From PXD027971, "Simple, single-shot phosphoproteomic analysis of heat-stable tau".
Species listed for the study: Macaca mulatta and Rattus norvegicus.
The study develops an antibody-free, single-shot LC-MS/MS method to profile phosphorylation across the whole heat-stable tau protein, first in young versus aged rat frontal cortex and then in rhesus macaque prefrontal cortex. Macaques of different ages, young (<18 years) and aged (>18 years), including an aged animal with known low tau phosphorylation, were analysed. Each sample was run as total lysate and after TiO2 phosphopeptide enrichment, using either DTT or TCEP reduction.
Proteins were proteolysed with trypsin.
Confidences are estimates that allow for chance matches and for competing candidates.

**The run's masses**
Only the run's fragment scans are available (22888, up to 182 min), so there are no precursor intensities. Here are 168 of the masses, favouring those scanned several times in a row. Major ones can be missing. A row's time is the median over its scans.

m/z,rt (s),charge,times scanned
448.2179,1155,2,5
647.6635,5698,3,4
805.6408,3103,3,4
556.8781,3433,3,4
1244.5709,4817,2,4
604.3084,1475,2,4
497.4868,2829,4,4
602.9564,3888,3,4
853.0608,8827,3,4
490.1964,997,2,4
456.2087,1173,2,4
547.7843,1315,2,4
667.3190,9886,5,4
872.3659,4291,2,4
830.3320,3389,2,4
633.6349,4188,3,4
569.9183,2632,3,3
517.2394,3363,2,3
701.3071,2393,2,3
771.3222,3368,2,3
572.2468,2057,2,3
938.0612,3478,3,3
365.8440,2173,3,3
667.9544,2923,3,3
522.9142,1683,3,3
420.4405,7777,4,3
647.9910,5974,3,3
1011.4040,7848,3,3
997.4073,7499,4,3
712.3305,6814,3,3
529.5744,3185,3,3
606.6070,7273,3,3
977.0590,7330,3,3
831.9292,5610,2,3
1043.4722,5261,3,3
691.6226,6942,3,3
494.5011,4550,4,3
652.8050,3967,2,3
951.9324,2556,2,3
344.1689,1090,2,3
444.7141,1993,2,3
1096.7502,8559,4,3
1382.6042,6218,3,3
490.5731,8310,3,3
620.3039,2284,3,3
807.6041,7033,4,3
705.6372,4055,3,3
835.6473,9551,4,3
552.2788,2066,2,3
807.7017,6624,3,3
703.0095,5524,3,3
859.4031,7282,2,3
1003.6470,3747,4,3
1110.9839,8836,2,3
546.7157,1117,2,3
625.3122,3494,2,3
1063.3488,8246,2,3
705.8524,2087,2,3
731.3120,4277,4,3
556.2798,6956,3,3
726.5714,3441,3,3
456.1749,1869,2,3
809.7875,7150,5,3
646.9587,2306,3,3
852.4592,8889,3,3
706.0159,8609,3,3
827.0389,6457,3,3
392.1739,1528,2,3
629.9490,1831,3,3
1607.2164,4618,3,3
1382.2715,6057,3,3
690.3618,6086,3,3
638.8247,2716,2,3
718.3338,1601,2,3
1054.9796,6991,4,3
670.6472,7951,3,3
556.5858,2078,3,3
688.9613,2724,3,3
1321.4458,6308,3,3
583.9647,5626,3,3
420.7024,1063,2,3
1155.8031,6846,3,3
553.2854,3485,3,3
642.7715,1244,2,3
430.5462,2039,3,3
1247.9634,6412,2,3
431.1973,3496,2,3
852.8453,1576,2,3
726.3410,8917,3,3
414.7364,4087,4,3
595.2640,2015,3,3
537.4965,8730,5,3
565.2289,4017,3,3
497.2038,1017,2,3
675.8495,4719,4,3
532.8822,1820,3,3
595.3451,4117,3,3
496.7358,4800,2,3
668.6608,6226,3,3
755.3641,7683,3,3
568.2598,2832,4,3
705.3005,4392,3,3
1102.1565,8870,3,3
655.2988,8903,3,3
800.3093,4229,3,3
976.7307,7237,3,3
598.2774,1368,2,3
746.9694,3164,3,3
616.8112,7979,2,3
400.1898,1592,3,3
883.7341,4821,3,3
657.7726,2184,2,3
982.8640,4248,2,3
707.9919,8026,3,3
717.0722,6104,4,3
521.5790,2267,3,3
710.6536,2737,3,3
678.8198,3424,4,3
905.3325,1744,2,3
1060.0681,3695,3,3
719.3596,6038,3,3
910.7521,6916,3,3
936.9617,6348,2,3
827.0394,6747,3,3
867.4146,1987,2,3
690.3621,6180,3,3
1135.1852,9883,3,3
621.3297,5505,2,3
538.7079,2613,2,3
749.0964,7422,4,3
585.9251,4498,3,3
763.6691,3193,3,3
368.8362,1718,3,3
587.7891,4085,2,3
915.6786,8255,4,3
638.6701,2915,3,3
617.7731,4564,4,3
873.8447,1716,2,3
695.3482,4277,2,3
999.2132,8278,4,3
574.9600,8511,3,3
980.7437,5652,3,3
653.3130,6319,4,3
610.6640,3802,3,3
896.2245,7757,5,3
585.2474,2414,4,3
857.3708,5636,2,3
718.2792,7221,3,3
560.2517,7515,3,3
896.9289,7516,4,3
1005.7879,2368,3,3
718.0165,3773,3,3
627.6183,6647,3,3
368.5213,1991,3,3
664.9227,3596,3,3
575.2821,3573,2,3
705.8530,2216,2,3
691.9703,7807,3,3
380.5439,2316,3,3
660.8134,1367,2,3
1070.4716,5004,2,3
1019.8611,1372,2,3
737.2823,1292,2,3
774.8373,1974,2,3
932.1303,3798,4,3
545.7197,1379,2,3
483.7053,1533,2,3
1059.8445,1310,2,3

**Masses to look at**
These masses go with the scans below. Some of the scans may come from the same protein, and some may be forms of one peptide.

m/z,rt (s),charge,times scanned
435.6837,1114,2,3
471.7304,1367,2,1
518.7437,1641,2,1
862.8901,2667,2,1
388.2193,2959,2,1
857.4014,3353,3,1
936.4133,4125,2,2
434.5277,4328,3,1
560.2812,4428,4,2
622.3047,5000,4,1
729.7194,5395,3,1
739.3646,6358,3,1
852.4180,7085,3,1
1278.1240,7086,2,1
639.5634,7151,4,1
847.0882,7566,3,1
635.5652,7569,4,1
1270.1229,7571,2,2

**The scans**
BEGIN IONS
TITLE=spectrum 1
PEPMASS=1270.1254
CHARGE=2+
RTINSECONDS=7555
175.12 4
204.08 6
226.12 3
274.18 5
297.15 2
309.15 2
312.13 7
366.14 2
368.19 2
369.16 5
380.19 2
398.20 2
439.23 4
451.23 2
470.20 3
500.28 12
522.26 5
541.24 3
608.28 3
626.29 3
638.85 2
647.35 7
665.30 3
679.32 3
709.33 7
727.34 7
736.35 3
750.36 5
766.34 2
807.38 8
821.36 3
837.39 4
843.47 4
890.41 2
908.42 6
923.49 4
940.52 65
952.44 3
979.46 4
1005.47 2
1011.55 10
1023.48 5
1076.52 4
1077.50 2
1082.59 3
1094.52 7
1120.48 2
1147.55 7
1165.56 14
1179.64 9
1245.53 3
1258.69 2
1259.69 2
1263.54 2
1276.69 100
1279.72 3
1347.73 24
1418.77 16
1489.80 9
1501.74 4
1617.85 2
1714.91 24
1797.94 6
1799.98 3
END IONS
Suggested sequence: SVATGPMT[Phospho]PQAAAPPAAPPVFPEVR, highly likely; S[Phospho]VATGPMTPQAAAPPAAPPVFPEVR, less likely; SVAT[Phospho]GPMTPQAAAPPAAPPVFPEVR, less likely
From: G protein-regulated inducer of neurite outgrowth 1 (Gprin1, A0A8I6AJM0, Rattus norvegicus)
Explained peaks (first sequence): [(1276.69, "y12"), (940.52, "y8"), (1714.91, "y17"), (1347.73, "y13"), (1418.77, "y14"), (1165.56, "b13-H3PO4"), (500.28, "y4"), (1011.55, "y9"), (1489.80, "y15"), (1179.64, "y11"), (727.34, "b8-H3PO4"), (1094.52, "b12-H3PO4"), (647.35, "y5"), (1797.94, "y18-H3PO4"), (1023.48, "b11-H3PO4"), (274.18, "y2"), (843.47, "y7"), (439.23, "internal PQAAA"), (1501.74, "b17-H3PO4"), (923.49, "y8-NH3"), (175.12, "y1"), (952.44, "b10-H3PO4"), (1245.53, "b13-H2O"), (226.12, "internal PQ"), (626.29, "b7-H2O"), (1082.59, "y10"), (1259.69, "y12-H2O M+1"), (368.19, "internal PQAA"), (398.20, "b5-H2O"), (1258.69, "y12-H2O"), (1617.85, "y16"), (638.85, "y12++"), (1005.47, "y19-NH3++"), (1263.54, "b13"), (297.15, "internal PQA")]

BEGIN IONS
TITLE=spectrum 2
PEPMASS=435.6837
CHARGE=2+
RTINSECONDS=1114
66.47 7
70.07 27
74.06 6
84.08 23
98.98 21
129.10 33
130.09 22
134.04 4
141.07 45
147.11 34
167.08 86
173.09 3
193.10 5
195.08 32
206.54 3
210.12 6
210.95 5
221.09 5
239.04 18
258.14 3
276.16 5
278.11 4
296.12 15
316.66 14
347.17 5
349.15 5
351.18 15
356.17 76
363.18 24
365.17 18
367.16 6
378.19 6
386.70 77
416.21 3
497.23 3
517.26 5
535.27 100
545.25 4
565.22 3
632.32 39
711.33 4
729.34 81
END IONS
Suggested sequence: AS[Phospho]PTASEK, almost certain
From: G protein-regulated inducer of neurite outgrowth 1 (Gprin1, A0A8I6AJM0, Rattus norvegicus)
Explained peaks: [(535.27, "y5"), (386.70, "parent-H3PO4++"), (141.07, "b2-H3PO4"), (632.32, "y6"), (147.11, "y1"), (129.10, "y1-H2O"), (70.07, "imm. P"), (363.18, "y3"), (84.08, "imm. K-NH3"), (130.09, "y1-NH3"), (239.04, "b2"), (351.18, "y7-H3PO4++"), (316.66, "y6++"), (74.06, "imm. T"), (276.16, "y2"), (517.26, "y5-H2O"), (416.21, "y4-H2O"), (258.14, "y2-H2O"), (497.23, "b6-H3PO4"), (173.09, "internal TA")]

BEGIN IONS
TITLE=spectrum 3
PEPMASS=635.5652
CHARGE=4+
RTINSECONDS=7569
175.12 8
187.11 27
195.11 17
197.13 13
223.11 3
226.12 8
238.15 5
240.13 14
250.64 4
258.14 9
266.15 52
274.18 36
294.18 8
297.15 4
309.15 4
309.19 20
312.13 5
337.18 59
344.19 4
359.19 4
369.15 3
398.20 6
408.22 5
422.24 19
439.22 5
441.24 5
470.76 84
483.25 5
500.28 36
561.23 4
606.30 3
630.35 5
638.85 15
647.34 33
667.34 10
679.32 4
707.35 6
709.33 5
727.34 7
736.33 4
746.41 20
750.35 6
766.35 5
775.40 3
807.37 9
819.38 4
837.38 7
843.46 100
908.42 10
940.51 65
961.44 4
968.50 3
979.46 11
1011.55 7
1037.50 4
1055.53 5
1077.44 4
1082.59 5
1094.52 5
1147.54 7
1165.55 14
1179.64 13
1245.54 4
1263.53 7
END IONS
Same neutral mass as scan 1, in a different charge state and at about the same time. Recurring here: that scan's y4, y5, y7, y8, y9, y10, y11 and y12++.
Suggested sequence: SVATGPMT[Phospho]PQAAAPPAAPPVFPEVR, highly likely
From: G protein-regulated inducer of neurite outgrowth 1 (Gprin1, A0A8I6AJM0, Rattus norvegicus)
Explained peaks: [(843.46, "y7"), (470.76, "y8++"), (940.51, "y8"), (337.18, "internal AAPP"), (266.15, "internal APP"), (274.18, "y2"), (500.28, "y4"), (647.34, "y5"), (187.11, "b2"), (746.41, "y6"), (422.24, "y7++"), (195.11, "internal PP"), (638.85, "y12++"), (1165.55, "b13-H3PO4"), (240.13, "b3-H2O"), (1179.64, "y11"), (197.13, "internal PV"), (667.34, "internal PPVFPE"), (258.14, "b3"), (175.12, "y1"), (294.18, "internal PPV"), (226.12, "internal PQ"), (1011.55, "y9"), (1263.53, "b13"), (727.34, "b8-H3PO4"), (398.20, "b5-H2O"), (441.24, "internal PPVF"), (483.25, "y4-NH3"), (439.22, "internal PQAAA"), (1094.52, "b12-H3PO4"), (1082.59, "y10"), (297.15, "internal PQA"), (250.64, "y4++"), (359.19, "b4"), (344.19, "internal PVF")]

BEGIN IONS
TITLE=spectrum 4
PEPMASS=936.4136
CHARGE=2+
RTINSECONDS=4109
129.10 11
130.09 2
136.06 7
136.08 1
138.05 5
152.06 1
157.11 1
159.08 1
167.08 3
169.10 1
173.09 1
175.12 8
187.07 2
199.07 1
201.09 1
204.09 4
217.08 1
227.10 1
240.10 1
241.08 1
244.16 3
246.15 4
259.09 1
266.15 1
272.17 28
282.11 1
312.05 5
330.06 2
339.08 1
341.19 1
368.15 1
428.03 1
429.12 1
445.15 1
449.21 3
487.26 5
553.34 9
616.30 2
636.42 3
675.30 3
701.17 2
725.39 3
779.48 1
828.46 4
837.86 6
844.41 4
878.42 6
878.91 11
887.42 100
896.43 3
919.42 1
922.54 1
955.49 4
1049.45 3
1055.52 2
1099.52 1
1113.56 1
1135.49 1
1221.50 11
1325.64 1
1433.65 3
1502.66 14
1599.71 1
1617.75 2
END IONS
Suggested sequence: REYPESTGEGDLVS[Phospho]PR, almost certain
From: G protein-regulated inducer of neurite outgrowth 1 (Gprin1, A0A8I6AJM0, Rattus norvegicus)
Explained peaks: [(887.42, "parent-H3PO4++"), (272.17, "y2"), (1502.66, "b14-H3PO4"), (1221.50, "b11"), (553.34, "y5-H3PO4"), (175.12, "y1"), (1049.45, "b9"), (675.30, "b5"), (1433.65, "b13"), (449.21, "b3"), (725.39, "y7-H3PO4"), (187.07, "internal GE"), (159.08, "internal TG"), (1325.64, "y13-H3PO4"), (217.08, "internal ES"), (1599.71, "b15-H3PO4"), (227.10, "internal PE"), (136.08, "imm. Y"), (341.19, "y3-H3PO4"), (157.11, "y1-H2O"), (199.07, "internal ES-H2O")]

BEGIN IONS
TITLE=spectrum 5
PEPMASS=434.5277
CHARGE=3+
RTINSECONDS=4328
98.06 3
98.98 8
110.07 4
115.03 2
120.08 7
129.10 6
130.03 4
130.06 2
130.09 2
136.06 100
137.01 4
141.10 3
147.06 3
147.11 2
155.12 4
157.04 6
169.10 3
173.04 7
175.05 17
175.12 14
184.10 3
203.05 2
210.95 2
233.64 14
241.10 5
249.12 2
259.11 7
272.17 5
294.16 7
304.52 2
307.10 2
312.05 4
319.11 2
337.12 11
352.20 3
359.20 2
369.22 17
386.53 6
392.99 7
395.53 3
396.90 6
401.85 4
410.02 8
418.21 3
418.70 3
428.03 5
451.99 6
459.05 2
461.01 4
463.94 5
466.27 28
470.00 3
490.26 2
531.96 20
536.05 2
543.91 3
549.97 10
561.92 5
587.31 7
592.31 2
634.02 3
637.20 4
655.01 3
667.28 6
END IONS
Suggested sequence: APS[Phospho]WDAGAPPPR, almost certain
From: G protein-regulated inducer of neurite outgrowth 1 (Gprin1, A0A8I6AJM0, Rattus norvegicus)
Explained peaks: [(466.27, "y4"), (369.22, "y3"), (175.12, "y1"), (233.64, "y4++"), (667.28, "b7-H3PO4"), (272.17, "y2"), (637.20, "b5"), (352.20, "y3-NH3"), (169.10, "b2"), (141.10, "a2")]

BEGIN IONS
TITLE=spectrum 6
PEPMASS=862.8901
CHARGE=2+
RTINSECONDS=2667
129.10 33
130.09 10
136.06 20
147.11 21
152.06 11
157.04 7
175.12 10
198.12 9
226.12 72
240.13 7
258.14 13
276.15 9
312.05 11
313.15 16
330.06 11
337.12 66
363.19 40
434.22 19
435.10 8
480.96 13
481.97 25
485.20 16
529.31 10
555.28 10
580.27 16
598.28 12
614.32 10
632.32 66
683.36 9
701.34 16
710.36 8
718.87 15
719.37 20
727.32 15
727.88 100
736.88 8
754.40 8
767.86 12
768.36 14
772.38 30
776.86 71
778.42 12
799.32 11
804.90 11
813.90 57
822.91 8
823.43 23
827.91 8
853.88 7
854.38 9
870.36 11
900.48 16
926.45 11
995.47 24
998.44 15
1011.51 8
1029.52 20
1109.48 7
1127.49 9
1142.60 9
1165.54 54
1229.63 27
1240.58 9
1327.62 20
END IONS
Compared with scan 2, the neutral mass is about 854.41 Da heavier. The peaks in common include that scan's y1, y2, y3 and y6.
Suggested sequence: GDPQSLEKAS[Phospho]PTASEK, almost certain
From: G protein-regulated inducer of neurite outgrowth 1 (Gprin1, A0A8I6AJM0, Rattus norvegicus)
Explained peaks: [(727.88, "y14-H3PO4++"), (226.12, "internal PQ"), (776.86, "y14++"), (632.32, "y6"), (813.90, "parent-H3PO4++"), (363.19, "y3"), (129.10, "y1-H2O"), (772.38, "y8-H3PO4"), (1229.63, "y12-H3PO4"), (995.47, "b10-H3PO4"), (147.11, "y1"), (1327.62, "y12"), (1029.52, "y10-H3PO4"), (434.22, "y4"), (580.27, "b6-H2O"), (313.15, "internal PQS"), (485.20, "b5"), (701.34, "y7-H3PO4"), (900.48, "y9-H3PO4"), (998.44, "y9"), (727.32, "b7"), (768.36, "y14-H2O++ M+1"), (258.14, "y2-H2O"), (767.86, "y14-H2O++"), (598.28, "b6"), (870.36, "y8"), (799.32, "y7"), (926.45, "b9"), (130.09, "y1-NH3"), (555.28, "internal PQSLE"), (614.32, "y6-H2O"), (198.12, "internal PQ-CO"), (1127.49, "y10"), (683.36, "internal PQSLEK"), (1142.60, "y11-H3PO4"), (276.15, "y2"), (1240.58, "y11"), (854.38, "parent-NH3++"), (1109.48, "y10-H2O"), (853.88, "parent-H2O++")]

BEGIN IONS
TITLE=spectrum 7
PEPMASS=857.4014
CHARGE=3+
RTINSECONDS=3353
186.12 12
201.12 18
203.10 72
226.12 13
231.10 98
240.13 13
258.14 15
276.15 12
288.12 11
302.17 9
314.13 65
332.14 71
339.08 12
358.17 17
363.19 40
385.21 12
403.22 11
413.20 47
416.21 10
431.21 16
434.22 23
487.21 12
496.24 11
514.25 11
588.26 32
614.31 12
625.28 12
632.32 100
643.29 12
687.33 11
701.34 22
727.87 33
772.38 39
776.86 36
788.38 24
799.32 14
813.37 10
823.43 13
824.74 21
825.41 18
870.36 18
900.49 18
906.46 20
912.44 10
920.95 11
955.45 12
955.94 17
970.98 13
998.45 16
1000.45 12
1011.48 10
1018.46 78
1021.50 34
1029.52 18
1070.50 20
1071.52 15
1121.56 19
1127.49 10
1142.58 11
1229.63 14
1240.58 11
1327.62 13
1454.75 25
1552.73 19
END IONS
Relative to scan 6, the neutral mass is about 845.42 Da heavier. The peaks in common include scan 6's y6, y7, y8, y9, y10, y11, y12 and y14++.
Suggested sequence: TETVTEGKGDPQSLEKAS[Phospho]PTASEK, almost certain
From: G protein-regulated inducer of neurite outgrowth 1 (Gprin1, A0A8I6AJM0, Rattus norvegicus)
Explained peaks: [(632.32, "y6"), (231.10, "b2"), (1018.46, "b10"), (203.10, "a2"), (332.14, "b3"), (314.13, "b3-H2O"), (413.20, "b4-H2O"), (363.19, "y3"), (772.38, "y8-H3PO4"), (776.86, "y14++"), (1021.50, "y20-H3PO4++"), (727.87, "y14-H3PO4++"), (1454.75, "y14-H3PO4"), (434.22, "y4"), (701.34, "y7-H3PO4"), (824.74, "parent-H3PO4+++"), (906.46, "y18-H3PO4++"), (1070.50, "y20++"), (1121.56, "y22-H3PO4++"), (1552.73, "y14"), (201.12, "internal TV"), (900.49, "y9-H3PO4"), (870.36, "y8"), (1029.52, "y10-H3PO4"), (358.17, "internal GKGD"), (955.94, "y18++ M+1"), (431.21, "b4"), (998.45, "y9"), (258.14, "y2-H2O"), (799.32, "y7"), (1229.63, "y12-H3PO4"), (226.12, "internal PQ"), (1327.62, "y12"), (970.98, "y19-H3PO4++"), (186.12, "internal GK"), (955.45, "y18++"), (614.31, "y6-H2O"), (276.15, "y2"), (643.29, "b6-H2O"), (1000.45, "b10-H2O"), (1240.58, "y11"), (514.25, "b5-H2O"), (920.95, "b18-H3PO4++"), (403.22, "a4"), (288.12, "internal TEG"), (416.21, "y4-H2O"), (1127.49, "y10"), (302.17, "internal TVT")]

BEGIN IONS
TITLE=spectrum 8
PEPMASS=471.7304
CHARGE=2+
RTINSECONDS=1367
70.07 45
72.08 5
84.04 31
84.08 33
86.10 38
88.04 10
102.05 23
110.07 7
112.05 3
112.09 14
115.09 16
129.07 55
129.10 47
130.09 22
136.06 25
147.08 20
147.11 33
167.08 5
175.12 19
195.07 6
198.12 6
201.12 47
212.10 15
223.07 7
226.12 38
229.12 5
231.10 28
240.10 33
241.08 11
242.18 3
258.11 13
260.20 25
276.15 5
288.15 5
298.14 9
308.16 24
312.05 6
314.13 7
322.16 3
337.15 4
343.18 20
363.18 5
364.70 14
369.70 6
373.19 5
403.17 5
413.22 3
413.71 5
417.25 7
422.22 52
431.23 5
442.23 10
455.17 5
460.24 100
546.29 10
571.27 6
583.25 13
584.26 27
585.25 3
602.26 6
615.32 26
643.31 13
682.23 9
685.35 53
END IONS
Suggested sequence: EQPQPSEK, highly likely
From: G protein-regulated inducer of neurite outgrowth 1 (Gprin1, A0A8I6AJM0, Rattus norvegicus)
Explained peaks: [(460.24, "y4"), (685.35, "y6"), (129.10, "y1-H2O"), (70.07, "imm. P"), (240.10, "b2-H2O"), (147.11, "y1"), (84.08, "imm. K-NH3"), (84.04, "imm. E-H2O"), (102.05, "a1"), (130.09, "y1-NH3"), (343.18, "y6++"), (258.11, "b2"), (241.08, "b2-NH3"), (442.23, "y4-H2O"), (314.13, "internal PSE"), (571.27, "y5-NH3"), (363.18, "y3"), (276.15, "y2"), (337.15, "b3-H2O")]

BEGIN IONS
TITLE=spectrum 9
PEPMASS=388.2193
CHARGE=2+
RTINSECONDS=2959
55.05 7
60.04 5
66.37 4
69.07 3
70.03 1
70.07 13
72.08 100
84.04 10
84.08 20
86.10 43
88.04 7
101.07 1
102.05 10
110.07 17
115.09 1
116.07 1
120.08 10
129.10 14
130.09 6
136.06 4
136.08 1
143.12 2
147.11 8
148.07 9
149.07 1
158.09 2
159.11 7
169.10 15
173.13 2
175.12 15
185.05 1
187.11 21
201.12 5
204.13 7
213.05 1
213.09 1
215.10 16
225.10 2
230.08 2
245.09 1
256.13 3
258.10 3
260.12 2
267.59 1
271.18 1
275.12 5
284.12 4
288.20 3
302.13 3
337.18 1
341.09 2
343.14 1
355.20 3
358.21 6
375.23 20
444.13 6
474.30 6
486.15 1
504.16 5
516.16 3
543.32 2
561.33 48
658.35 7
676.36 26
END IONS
Suggested sequence: VDSVSLR, almost certain
From: G protein-regulated inducer of neurite outgrowth 1 (Gprin1, A0A8I6AJM0, Rattus norvegicus)
Explained peaks: [(72.08, "imm. V"), (561.33, "y5"), (86.10, "imm. L/I"), (676.36, "y6"), (187.11, "a2"), (375.23, "y3"), (215.10, "b2"), (175.12, "y1"), (88.04, "imm. D"), (658.35, "y6-H2O"), (474.30, "y4"), (358.21, "y3-NH3"), (60.04, "imm. S"), (201.12, "internal SL"), (284.12, "b3-H2O"), (288.20, "y2"), (302.13, "b3"), (173.13, "internal SL-CO"), (543.32, "y5-H2O"), (158.09, "y1-NH3"), (271.18, "y2-NH3")]

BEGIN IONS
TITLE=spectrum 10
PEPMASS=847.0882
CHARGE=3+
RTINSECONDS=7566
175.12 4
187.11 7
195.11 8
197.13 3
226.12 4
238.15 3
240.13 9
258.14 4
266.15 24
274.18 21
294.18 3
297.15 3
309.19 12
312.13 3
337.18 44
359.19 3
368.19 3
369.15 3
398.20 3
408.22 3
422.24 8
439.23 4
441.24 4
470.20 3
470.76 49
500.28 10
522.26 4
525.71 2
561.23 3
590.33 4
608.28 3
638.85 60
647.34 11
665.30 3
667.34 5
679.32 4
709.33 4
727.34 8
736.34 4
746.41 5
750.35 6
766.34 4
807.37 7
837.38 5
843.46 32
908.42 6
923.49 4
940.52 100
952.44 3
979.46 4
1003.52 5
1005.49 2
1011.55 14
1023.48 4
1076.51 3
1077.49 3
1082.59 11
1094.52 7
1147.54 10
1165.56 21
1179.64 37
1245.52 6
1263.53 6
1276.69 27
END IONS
Same neutral mass as scan 1, at another charge and at about the same time. Recurring here: that scan's y5, y7, y8, y9, y10, y11, y12 and y12++.
Suggested sequence: SVATGPMT[Phospho]PQAAAPPAAPPVFPEVR, highly likely
From: G protein-regulated inducer of neurite outgrowth 1 (Gprin1, A0A8I6AJM0, Rattus norvegicus)
Explained peaks: [(940.52, "y8"), (638.85, "y12++"), (470.76, "y8++"), (337.18, "internal AAPP"), (1179.64, "y11"), (843.46, "y7"), (1276.69, "y12"), (266.15, "internal APP"), (274.18, "y2"), (1165.56, "b13-H3PO4"), (1011.55, "y9"), (1082.59, "y10"), (647.34, "y5"), (500.28, "y4"), (240.13, "b3-H2O"), (422.24, "y7++"), (195.11, "internal PP"), (727.34, "b8-H3PO4"), (1094.52, "b12-H3PO4"), (187.11, "b2"), (1263.53, "b13"), (1245.52, "b13-H2O"), (667.34, "internal PPVFPE"), (746.41, "y6"), (923.49, "y8-NH3"), (1023.48, "b11-H3PO4"), (590.33, "y11++"), (175.12, "y1"), (439.23, "internal PQAAA"), (258.14, "b3"), (441.24, "internal PPVF"), (226.12, "internal PQ"), (197.13, "internal PV"), (398.20, "b5-H2O"), (297.15, "internal PQA"), (368.19, "internal PQAA"), (359.19, "b4"), (952.44, "b10-H3PO4"), (294.18, "internal PPV")]

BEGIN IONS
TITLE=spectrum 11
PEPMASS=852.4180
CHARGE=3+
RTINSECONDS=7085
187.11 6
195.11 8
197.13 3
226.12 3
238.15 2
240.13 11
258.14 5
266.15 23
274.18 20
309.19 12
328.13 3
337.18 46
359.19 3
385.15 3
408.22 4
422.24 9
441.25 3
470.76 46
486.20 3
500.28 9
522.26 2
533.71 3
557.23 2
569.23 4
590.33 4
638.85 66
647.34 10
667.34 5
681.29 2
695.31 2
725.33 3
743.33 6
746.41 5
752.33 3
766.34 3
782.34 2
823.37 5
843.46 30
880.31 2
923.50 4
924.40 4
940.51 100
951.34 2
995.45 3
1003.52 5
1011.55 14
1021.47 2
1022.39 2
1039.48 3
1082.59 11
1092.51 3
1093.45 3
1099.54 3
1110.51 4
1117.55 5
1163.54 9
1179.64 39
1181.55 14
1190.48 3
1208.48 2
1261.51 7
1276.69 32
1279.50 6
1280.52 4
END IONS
Relative to scan 10, the neutral mass is about 15.99 Da heavier. Shared peaks include that scan's y8, y8++, y9, y10, y11, y11++, y12 and y12++.
Suggested sequence: SVATGPM[Oxidation]T[Phospho]PQAAAPPAAPPVFPEVR, highly likely
From: G protein-regulated inducer of neurite outgrowth 1 (Gprin1, A0A8I6AJM0, Rattus norvegicus)
Explained peaks: [(940.51, "y8"), (638.85, "y12++"), (470.76, "y8++"), (337.18, "internal AAPP"), (1179.64, "y11"), (1276.69, "y12"), (843.46, "y7"), (266.15, "internal APP"), (274.18, "y2"), (1181.55, "b13-H3PO4"), (1011.55, "y9"), (1082.59, "y10"), (240.13, "b3-H2O"), (647.34, "y5"), (500.28, "y4"), (422.24, "y7++"), (195.11, "internal PP"), (1261.51, "b13-H2O"), (187.11, "b2"), (743.33, "b8-H3PO4"), (667.34, "internal PPVFPE"), (258.14, "b3"), (746.41, "y6"), (590.33, "y11++"), (1110.51, "b12-H3PO4"), (923.50, "y8-NH3"), (441.25, "internal PPVF"), (359.19, "b4"), (197.13, "internal PV"), (1039.48, "b11-H3PO4"), (226.12, "internal PQ"), (1190.48, "b12-H2O"), (1208.48, "b12")]

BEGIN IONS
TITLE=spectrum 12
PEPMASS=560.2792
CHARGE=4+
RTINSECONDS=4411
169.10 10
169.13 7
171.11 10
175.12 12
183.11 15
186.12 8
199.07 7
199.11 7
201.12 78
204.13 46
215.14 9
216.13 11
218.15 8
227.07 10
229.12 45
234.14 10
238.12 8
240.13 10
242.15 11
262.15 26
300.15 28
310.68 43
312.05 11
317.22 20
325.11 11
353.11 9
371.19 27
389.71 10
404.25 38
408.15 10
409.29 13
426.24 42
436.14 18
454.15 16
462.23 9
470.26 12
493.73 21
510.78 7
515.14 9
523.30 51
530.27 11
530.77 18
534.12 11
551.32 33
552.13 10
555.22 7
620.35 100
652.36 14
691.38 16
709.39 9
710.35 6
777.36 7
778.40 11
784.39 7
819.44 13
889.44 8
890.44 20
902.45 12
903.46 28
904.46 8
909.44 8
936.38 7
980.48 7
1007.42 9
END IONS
Suggested sequence: DLAAVAAQKS[Phospho]PSAEGAAPPPGPR, more likely than not; DLAAVAAQKSPS[Phospho]AEGAAPPPGPR, less likely
From: G protein-regulated inducer of neurite outgrowth 1 (Gprin1, A0A8I6AJM0, Rattus norvegicus)
Explained peaks (first sequence): [(620.35, "y6"), (201.12, "a2"), (523.30, "y5"), (229.12, "b2"), (310.68, "y6++"), (426.24, "y4"), (300.15, "b3"), (371.19, "b4"), (262.15, "y5++"), (691.38, "y7"), (819.44, "y9"), (470.26, "b5"), (175.12, "y1"), (242.15, "internal AAV"), (171.11, "internal AV"), (240.13, "internal AAP"), (169.10, "internal AP")]

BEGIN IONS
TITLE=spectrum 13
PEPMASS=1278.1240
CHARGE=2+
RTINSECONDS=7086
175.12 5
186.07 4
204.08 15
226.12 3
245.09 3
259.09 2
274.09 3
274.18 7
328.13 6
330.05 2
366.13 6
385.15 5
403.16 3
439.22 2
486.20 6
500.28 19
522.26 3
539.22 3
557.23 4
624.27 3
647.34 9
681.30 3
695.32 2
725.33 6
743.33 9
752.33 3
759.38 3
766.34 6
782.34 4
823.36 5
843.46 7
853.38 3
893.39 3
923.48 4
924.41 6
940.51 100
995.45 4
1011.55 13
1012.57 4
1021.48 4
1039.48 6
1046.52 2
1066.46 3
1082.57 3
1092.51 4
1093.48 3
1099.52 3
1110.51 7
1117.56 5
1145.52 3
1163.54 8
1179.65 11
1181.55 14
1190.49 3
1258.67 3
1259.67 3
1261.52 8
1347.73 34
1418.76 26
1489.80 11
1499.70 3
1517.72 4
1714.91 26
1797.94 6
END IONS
The same neutral mass as scan 11, at another charge and at about the same time. Shared peaks include scan 11's y2, y4, y5, y7, y8, y9 and y11.
Suggested sequence: SVATGPM[Oxidation]T[Phospho]PQAAAPPAAPPVFPEVR, more likely than not; S[Phospho]VATGPM[Oxidation]TPQAAAPPAAPPVFPEVR, less likely; SVAT[Phospho]GPM[Oxidation]TPQAAAPPAAPPVFPEVR, less likely
From: G protein-regulated inducer of neurite outgrowth 1 (Gprin1, A0A8I6AJM0, Rattus norvegicus)
Explained peaks (first sequence): [(940.51, "y8"), (1347.73, "y13"), (1714.91, "y17"), (1418.76, "y14"), (500.28, "y4"), (1181.55, "b13-H3PO4"), (1011.55, "y9"), (1489.80, "y15"), (1179.65, "y11"), (647.34, "y5"), (743.33, "b8-H3PO4"), (1261.52, "b13-H2O"), (274.18, "y2"), (843.46, "y7"), (1110.51, "b12-H3PO4"), (1797.94, "y18-H3PO4"), (1039.48, "b11-H3PO4"), (175.12, "y1"), (1517.72, "b17-H3PO4"), (923.48, "y8-NH3"), (226.12, "internal PQ"), (1259.67, "y12-NH3"), (1190.49, "b12-H2O"), (1258.67, "y12-H2O"), (245.09, "internal PM[Oxidation]"), (403.16, "internal TGPM[Oxidation]"), (439.22, "internal PQAAA")]

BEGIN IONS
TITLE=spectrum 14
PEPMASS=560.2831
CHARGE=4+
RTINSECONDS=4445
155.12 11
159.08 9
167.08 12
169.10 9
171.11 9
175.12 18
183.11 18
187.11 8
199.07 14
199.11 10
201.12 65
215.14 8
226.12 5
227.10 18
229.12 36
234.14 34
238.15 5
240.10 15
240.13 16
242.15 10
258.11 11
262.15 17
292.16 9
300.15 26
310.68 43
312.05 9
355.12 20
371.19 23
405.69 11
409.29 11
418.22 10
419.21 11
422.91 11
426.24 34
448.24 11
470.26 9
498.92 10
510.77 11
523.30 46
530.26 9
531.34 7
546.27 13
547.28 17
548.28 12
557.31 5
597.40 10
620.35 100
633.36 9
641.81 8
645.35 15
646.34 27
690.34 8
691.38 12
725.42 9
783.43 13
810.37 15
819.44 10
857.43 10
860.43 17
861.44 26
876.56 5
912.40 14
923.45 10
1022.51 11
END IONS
Suggested sequence: DLAAVAAQKS[Phospho]PSAEGAAPPPGPR, more likely than not; DLAAVAAQKSPS[Phospho]AEGAAPPPGPR, less likely
From: G protein-regulated inducer of neurite outgrowth 1 (Gprin1, A0A8I6AJM0, Rattus norvegicus)
Explained peaks (first sequence): [(620.35, "y6"), (201.12, "a2"), (523.30, "y5"), (310.68, "y6++"), (229.12, "b2"), (426.24, "y4"), (300.15, "b3"), (371.19, "b4"), (175.12, "y1"), (262.15, "y5++"), (240.13, "internal AAP"), (240.10, "internal AEG-H2O"), (691.38, "y7"), (258.11, "internal AEG"), (242.15, "internal AAV"), (819.44, "y9"), (292.16, "internal PPP"), (470.26, "b5"), (171.11, "internal AV"), (169.10, "internal AP"), (159.08, "internal SA")]

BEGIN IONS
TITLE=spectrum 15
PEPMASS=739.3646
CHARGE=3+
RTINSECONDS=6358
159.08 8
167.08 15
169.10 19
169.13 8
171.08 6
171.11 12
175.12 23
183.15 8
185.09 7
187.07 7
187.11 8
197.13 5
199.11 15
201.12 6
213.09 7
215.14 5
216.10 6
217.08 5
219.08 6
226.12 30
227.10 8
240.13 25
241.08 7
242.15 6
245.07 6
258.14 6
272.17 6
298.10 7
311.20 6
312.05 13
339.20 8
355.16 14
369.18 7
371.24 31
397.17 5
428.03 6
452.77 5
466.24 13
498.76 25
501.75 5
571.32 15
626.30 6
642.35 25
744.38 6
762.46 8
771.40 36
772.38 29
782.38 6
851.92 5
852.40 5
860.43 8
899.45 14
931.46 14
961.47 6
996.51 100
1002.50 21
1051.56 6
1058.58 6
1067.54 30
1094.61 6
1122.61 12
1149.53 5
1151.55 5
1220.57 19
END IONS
Suggested sequence: VRPGS[Phospho]VLAAAM[Oxidation]APQEAAEPVR, highly likely
From: G protein-regulated inducer of neurite outgrowth 1 (Gprin1, A0A8I6AJM0, Rattus norvegicus)
Explained peaks: [(996.51, "y9"), (771.40, "y7"), (371.24, "y3"), (1067.54, "y10"), (226.12, "internal PQ"), (642.35, "y6"), (498.76, "y9++"), (175.12, "y1"), (1002.50, "b10"), (1220.57, "b12"), (169.10, "internal AP"), (199.11, "internal EP-CO"), (571.32, "y5"), (899.45, "y8"), (355.16, "internal PQE"), (931.46, "b9"), (466.24, "b9++"), (1122.61, "b12-H3PO4"), (227.10, "internal EP"), (860.43, "b8"), (762.46, "b8-H3PO4"), (169.13, "internal PV-CO"), (369.18, "internal AAEP"), (219.08, "internal AM[Oxidation]"), (1051.56, "b11-H3PO4"), (197.13, "internal PV"), (1149.53, "b11"), (452.77, "b10-H3PO4++"), (501.75, "b10++")]

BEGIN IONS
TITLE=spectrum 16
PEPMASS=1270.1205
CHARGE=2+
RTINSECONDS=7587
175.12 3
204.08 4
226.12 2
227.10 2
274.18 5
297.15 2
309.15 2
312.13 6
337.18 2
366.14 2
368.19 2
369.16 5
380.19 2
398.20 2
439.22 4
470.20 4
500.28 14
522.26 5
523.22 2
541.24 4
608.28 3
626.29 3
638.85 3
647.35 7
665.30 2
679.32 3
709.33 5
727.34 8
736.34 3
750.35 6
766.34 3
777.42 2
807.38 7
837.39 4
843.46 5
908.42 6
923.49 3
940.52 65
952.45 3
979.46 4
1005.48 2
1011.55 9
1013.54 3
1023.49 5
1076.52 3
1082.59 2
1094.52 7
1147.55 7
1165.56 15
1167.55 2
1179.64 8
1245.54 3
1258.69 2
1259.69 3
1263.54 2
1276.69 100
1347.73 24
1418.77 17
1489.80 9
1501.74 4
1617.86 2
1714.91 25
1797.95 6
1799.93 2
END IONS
Same neutral mass as scan 3, in a different charge state and at about the same time. The peaks in common include that scan's y4, y5, y7, y8, y9, y10, y11 and y12++.
Suggested sequence: SVATGPMT[Phospho]PQAAAPPAAPPVFPEVR, highly likely; S[Phospho]VATGPMTPQAAAPPAAPPVFPEVR, less likely; SVAT[Phospho]GPMTPQAAAPPAAPPVFPEVR, less likely
From: G protein-regulated inducer of neurite outgrowth 1 (Gprin1, A0A8I6AJM0, Rattus norvegicus)
Explained peaks (first sequence): [(1276.69, "y12"), (940.52, "y8"), (1714.91, "y17"), (1347.73, "y13"), (1418.77, "y14"), (1165.56, "b13-H3PO4"), (500.28, "y4"), (1011.55, "y9"), (1489.80, "y15"), (727.34, "b8-H3PO4"), (1179.64, "y11"), (647.35, "y5"), (1094.52, "b12-H3PO4"), (1797.95, "y18-H3PO4"), (274.18, "y2"), (843.46, "y7"), (1023.49, "b11-H3PO4"), (1501.74, "b17-H3PO4"), (439.22, "internal PQAAA"), (923.49, "y8-NH3"), (175.12, "y1"), (638.85, "y12++"), (1259.69, "y12-H2O M+1"), (952.45, "b10-H3PO4"), (626.29, "b7-H2O"), (1263.54, "b13"), (1617.86, "y16"), (297.15, "internal PQA"), (1258.69, "y12-H2O"), (337.18, "internal AAPP"), (227.10, "internal PE"), (226.12, "internal PQ"), (368.19, "internal PQAA"), (398.20, "b5-H2O"), (1082.59, "y10")]

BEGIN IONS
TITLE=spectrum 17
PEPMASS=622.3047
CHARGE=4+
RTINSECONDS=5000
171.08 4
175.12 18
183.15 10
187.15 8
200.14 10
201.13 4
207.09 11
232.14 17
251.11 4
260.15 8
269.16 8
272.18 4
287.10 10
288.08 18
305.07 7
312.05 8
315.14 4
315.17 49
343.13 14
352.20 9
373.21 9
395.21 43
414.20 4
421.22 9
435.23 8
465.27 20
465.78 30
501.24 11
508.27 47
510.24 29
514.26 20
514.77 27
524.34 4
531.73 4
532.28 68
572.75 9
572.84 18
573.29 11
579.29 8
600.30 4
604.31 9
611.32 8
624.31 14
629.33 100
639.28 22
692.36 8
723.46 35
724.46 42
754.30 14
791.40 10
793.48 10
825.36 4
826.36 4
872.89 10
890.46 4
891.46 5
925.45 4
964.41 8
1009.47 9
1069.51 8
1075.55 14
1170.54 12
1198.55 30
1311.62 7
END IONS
Suggested sequence: GN[Deamidated]DMKPPDKADPGFSGELPPGSSGK, about even; GNDMKPPDKADPGFSGELPPGSSGK as its M+1 isotope, less likely
From: G protein-regulated inducer of neurite outgrowth 1 (Gprin1, A0A8I6AJM0, Rattus norvegicus)
Explained peaks (first sequence): [(629.33, "y7"), (532.28, "y6"), (315.17, "y7++"), (514.26, "y6-H2O"), (288.08, "b3"), (624.31, "internal PPDKAD"), (1170.54, "b24++"), (573.29, "y12-NH3++"), (872.89, "b17++"), (435.23, "y5"), (611.32, "y7-H2O")]

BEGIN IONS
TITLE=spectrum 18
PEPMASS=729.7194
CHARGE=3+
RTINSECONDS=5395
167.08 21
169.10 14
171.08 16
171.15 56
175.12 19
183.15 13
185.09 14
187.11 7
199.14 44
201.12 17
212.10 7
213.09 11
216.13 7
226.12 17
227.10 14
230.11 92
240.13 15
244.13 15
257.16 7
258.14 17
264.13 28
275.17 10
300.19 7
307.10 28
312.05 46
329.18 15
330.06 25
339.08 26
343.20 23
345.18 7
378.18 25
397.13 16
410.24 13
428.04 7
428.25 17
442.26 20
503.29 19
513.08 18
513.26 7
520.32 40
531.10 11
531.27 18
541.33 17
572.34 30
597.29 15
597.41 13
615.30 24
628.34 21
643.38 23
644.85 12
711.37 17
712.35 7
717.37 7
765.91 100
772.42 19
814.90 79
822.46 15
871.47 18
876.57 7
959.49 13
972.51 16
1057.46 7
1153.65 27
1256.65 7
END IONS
Suggested sequence: VVTQLPGATS[Phospho]PGKVEAPSLQK, highly likely; VVTQLPGAT[Phospho]SPGKVEAPSLQK, less likely
From: G protein-regulated inducer of neurite outgrowth 1 (Gprin1, A0A8I6AJM0, Rattus norvegicus)
Explained peaks (first sequence): [(230.11, "internal GAT"), (814.90, "y16-H2O++"), (171.15, "a2"), (199.14, "b2"), (572.34, "y5"), (1153.65, "y11"), (343.20, "internal TQL"), (643.38, "y6"), (442.26, "internal VTQL"), (772.42, "y7"), (871.47, "y8"), (541.33, "b5"), (258.14, "y2-NH3"), (428.25, "b4"), (226.12, "internal PGA"), (711.37, "y13++"), (329.18, "internal VTQ"), (410.24, "b4-H2O"), (275.17, "y2"), (212.10, "internal GAT-H2O"), (257.16, "y2-H2O"), (300.19, "b3")]

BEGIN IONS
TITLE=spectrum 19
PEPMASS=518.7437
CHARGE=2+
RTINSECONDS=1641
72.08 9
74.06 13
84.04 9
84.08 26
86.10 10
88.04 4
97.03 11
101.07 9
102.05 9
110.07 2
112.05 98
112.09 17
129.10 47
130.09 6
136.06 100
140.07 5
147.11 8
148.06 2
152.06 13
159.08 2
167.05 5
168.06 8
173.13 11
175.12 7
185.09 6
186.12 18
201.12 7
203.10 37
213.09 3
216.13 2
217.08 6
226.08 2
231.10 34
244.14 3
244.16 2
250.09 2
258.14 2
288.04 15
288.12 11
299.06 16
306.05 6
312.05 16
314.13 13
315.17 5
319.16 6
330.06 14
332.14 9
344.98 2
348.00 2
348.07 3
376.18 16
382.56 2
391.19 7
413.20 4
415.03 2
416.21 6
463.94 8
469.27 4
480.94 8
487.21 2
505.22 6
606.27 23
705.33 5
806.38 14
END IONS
Suggested sequence: TETVTEGKGD, almost certain
From: G protein-regulated inducer of neurite outgrowth 1 (Gprin1, A0A8I6AJM0, Rattus norvegicus)
Explained peaks: [(203.10, "a2"), (231.10, "b2"), (84.08, "imm. K-NH3"), (606.27, "y6"), (376.18, "y4"), (806.38, "y8"), (74.06, "a1"), (314.13, "b3-H2O"), (288.12, "internal TEG"), (332.14, "b3"), (84.04, "imm. E-H2O"), (102.05, "imm. E"), (72.08, "imm. V"), (319.16, "y3"), (416.21, "internal TEGK"), (505.22, "y5"), (705.33, "y7"), (315.17, "internal EGK"), (88.04, "imm. D"), (413.20, "b4-H2O"), (213.09, "b2-H2O"), (487.21, "y5-H2O")]

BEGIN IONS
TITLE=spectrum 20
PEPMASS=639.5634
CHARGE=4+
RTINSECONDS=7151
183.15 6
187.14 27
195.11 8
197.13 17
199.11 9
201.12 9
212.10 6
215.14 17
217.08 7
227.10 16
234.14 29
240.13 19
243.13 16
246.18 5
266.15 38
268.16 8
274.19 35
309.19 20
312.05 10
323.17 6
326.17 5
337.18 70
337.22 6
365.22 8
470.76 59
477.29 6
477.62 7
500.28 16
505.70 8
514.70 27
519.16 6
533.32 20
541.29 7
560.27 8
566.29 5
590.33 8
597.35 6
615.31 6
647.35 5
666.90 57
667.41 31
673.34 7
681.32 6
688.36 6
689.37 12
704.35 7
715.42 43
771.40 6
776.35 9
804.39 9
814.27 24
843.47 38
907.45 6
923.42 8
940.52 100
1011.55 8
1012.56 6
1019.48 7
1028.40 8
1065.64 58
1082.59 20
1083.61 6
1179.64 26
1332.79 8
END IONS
The same neutral mass as scan 11, at another charge. A modification may sit on another residue here, which would move the fragments between the two sites. Shared peaks include scan 11's y5, y7, y8, y8++, y9, y10, y11 and y11++.
Suggested sequence: S[Phospho]VATGPM[Oxidation]TPQAAAPPAAPPVFPEVR, about even; SVATGPM[Oxidation]T[Phospho]PQAAAPPAAPPVFPEVR, less likely; SVAT[Phospho]GPM[Oxidation]TPQAAAPPAAPPVFPEVR, less likely
From: G protein-regulated inducer of neurite outgrowth 1 (Gprin1, A0A8I6AJM0, Rattus norvegicus)
Explained peaks (first sequence): [(940.52, "y8"), (337.18, "internal AAPP"), (470.76, "y8++"), (843.47, "y7"), (266.15, "internal APP"), (274.19, "y2"), (1179.64, "y11"), (1082.59, "y10"), (240.13, "b3-H3PO4"), (500.28, "y4"), (365.22, "internal APPV"), (1011.55, "y9"), (590.33, "y11++"), (647.35, "y5"), (326.17, "internal PEV")]

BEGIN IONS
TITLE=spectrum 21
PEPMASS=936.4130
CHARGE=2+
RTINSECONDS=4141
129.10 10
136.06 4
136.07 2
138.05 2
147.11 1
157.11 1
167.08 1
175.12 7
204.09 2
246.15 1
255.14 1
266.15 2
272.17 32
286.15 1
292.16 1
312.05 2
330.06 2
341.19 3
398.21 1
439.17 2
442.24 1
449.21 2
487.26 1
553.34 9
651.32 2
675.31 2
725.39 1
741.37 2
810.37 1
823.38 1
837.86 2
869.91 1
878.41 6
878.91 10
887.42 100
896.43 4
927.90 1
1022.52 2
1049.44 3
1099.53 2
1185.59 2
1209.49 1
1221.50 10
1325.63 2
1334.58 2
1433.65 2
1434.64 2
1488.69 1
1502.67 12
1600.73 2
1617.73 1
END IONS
The same precursor as scan 4. Recurring here: that scan's b3, b5, b9, b11, b13, y1 and y2.
Suggested sequence: REYPESTGEGDLVS[Phospho]PR, almost certain
From: G protein-regulated inducer of neurite outgrowth 1 (Gprin1, A0A8I6AJM0, Rattus norvegicus)
Explained peaks: [(887.42, "parent-H3PO4++"), (272.17, "y2"), (1502.67, "b14-H3PO4"), (1221.50, "b11"), (553.34, "y5-H3PO4"), (175.12, "y1"), (1049.44, "b9"), (341.19, "y3-H3PO4"), (675.31, "b5"), (449.21, "b3"), (1434.64, "b13 M+1"), (651.32, "y5"), (1334.58, "b12"), (1433.65, "b13"), (1099.53, "y11-H3PO4"), (136.07, "imm. Y"), (439.17, "y3"), (1325.63, "y13-H3PO4"), (725.39, "y7-H3PO4"), (255.14, "y2-NH3"), (286.15, "b2"), (1617.73, "y15-H3PO4"), (927.90, "parent-NH3++"), (1488.69, "y14-H3PO4"), (157.11, "y1-H2O")]

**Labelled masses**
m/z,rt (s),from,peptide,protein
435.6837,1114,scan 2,AS[Phospho]PTASEK,Gprin1
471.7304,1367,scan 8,EQPQPSEK,Gprin1
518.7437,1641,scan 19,TETVTEGKGD,Gprin1
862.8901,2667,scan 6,GDPQSLEKAS[Phospho]PTASEK,Gprin1
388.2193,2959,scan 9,VDSVSLR,Gprin1
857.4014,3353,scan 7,TETVTEGKGDPQSLEKAS[Phospho]PTASEK,Gprin1
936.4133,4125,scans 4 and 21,REYPESTGEGDLVS[Phospho]PR,Gprin1
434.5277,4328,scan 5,APS[Phospho]WDAGAPPPR,Gprin1
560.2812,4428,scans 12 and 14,DLAAVAAQKS[Phospho]PSAEGAAPPPGPR (site uncertain),Gprin1
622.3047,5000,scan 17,GN[Deamidated]DMKPPDKADPGFSGELPPGSSGK (uncertain),Gprin1
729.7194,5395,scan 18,VVTQLPGATS[Phospho]PGKVEAPSLQK (site uncertain),Gprin1
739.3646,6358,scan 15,VRPGS[Phospho]VLAAAM[Oxidation]APQEAAEPVR,Gprin1
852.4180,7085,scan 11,SVATGPM[Oxidation]T[Phospho]PQAAAPPAAPPVFPEVR,Gprin1
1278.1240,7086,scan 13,SVATGPM[Oxidation]T[Phospho]PQAAAPPAAPPVFPEVR (site uncertain),Gprin1
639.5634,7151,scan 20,S[Phospho]VATGPM[Oxidation]TPQAAAPPAAPPVFPEVR (site uncertain),Gprin1
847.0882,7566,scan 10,SVATGPMT[Phospho]PQAAAPPAAPPVFPEVR,Gprin1
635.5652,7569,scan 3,SVATGPMT[Phospho]PQAAAPPAAPPVFPEVR,Gprin1
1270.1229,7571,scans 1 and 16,SVATGPMT[Phospho]PQAAAPPAAPPVFPEVR (site uncertain),Gprin1

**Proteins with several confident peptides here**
- Scans 1, 2, 3, 4, 5, 6, 7, 8, 9, 10, 11, 12, 13, 14, 15, 16, 17, 18, 19, 20 and 21: 13 peptides of G protein-regulated inducer of neurite outgrowth 1 (Gprin1, A0A8I6AJM0, Rattus norvegicus). These scans cover residues 208-248, 343-349, 438-461, 549-577, 666-688, 696-707 and 772-817 of its 914 residues.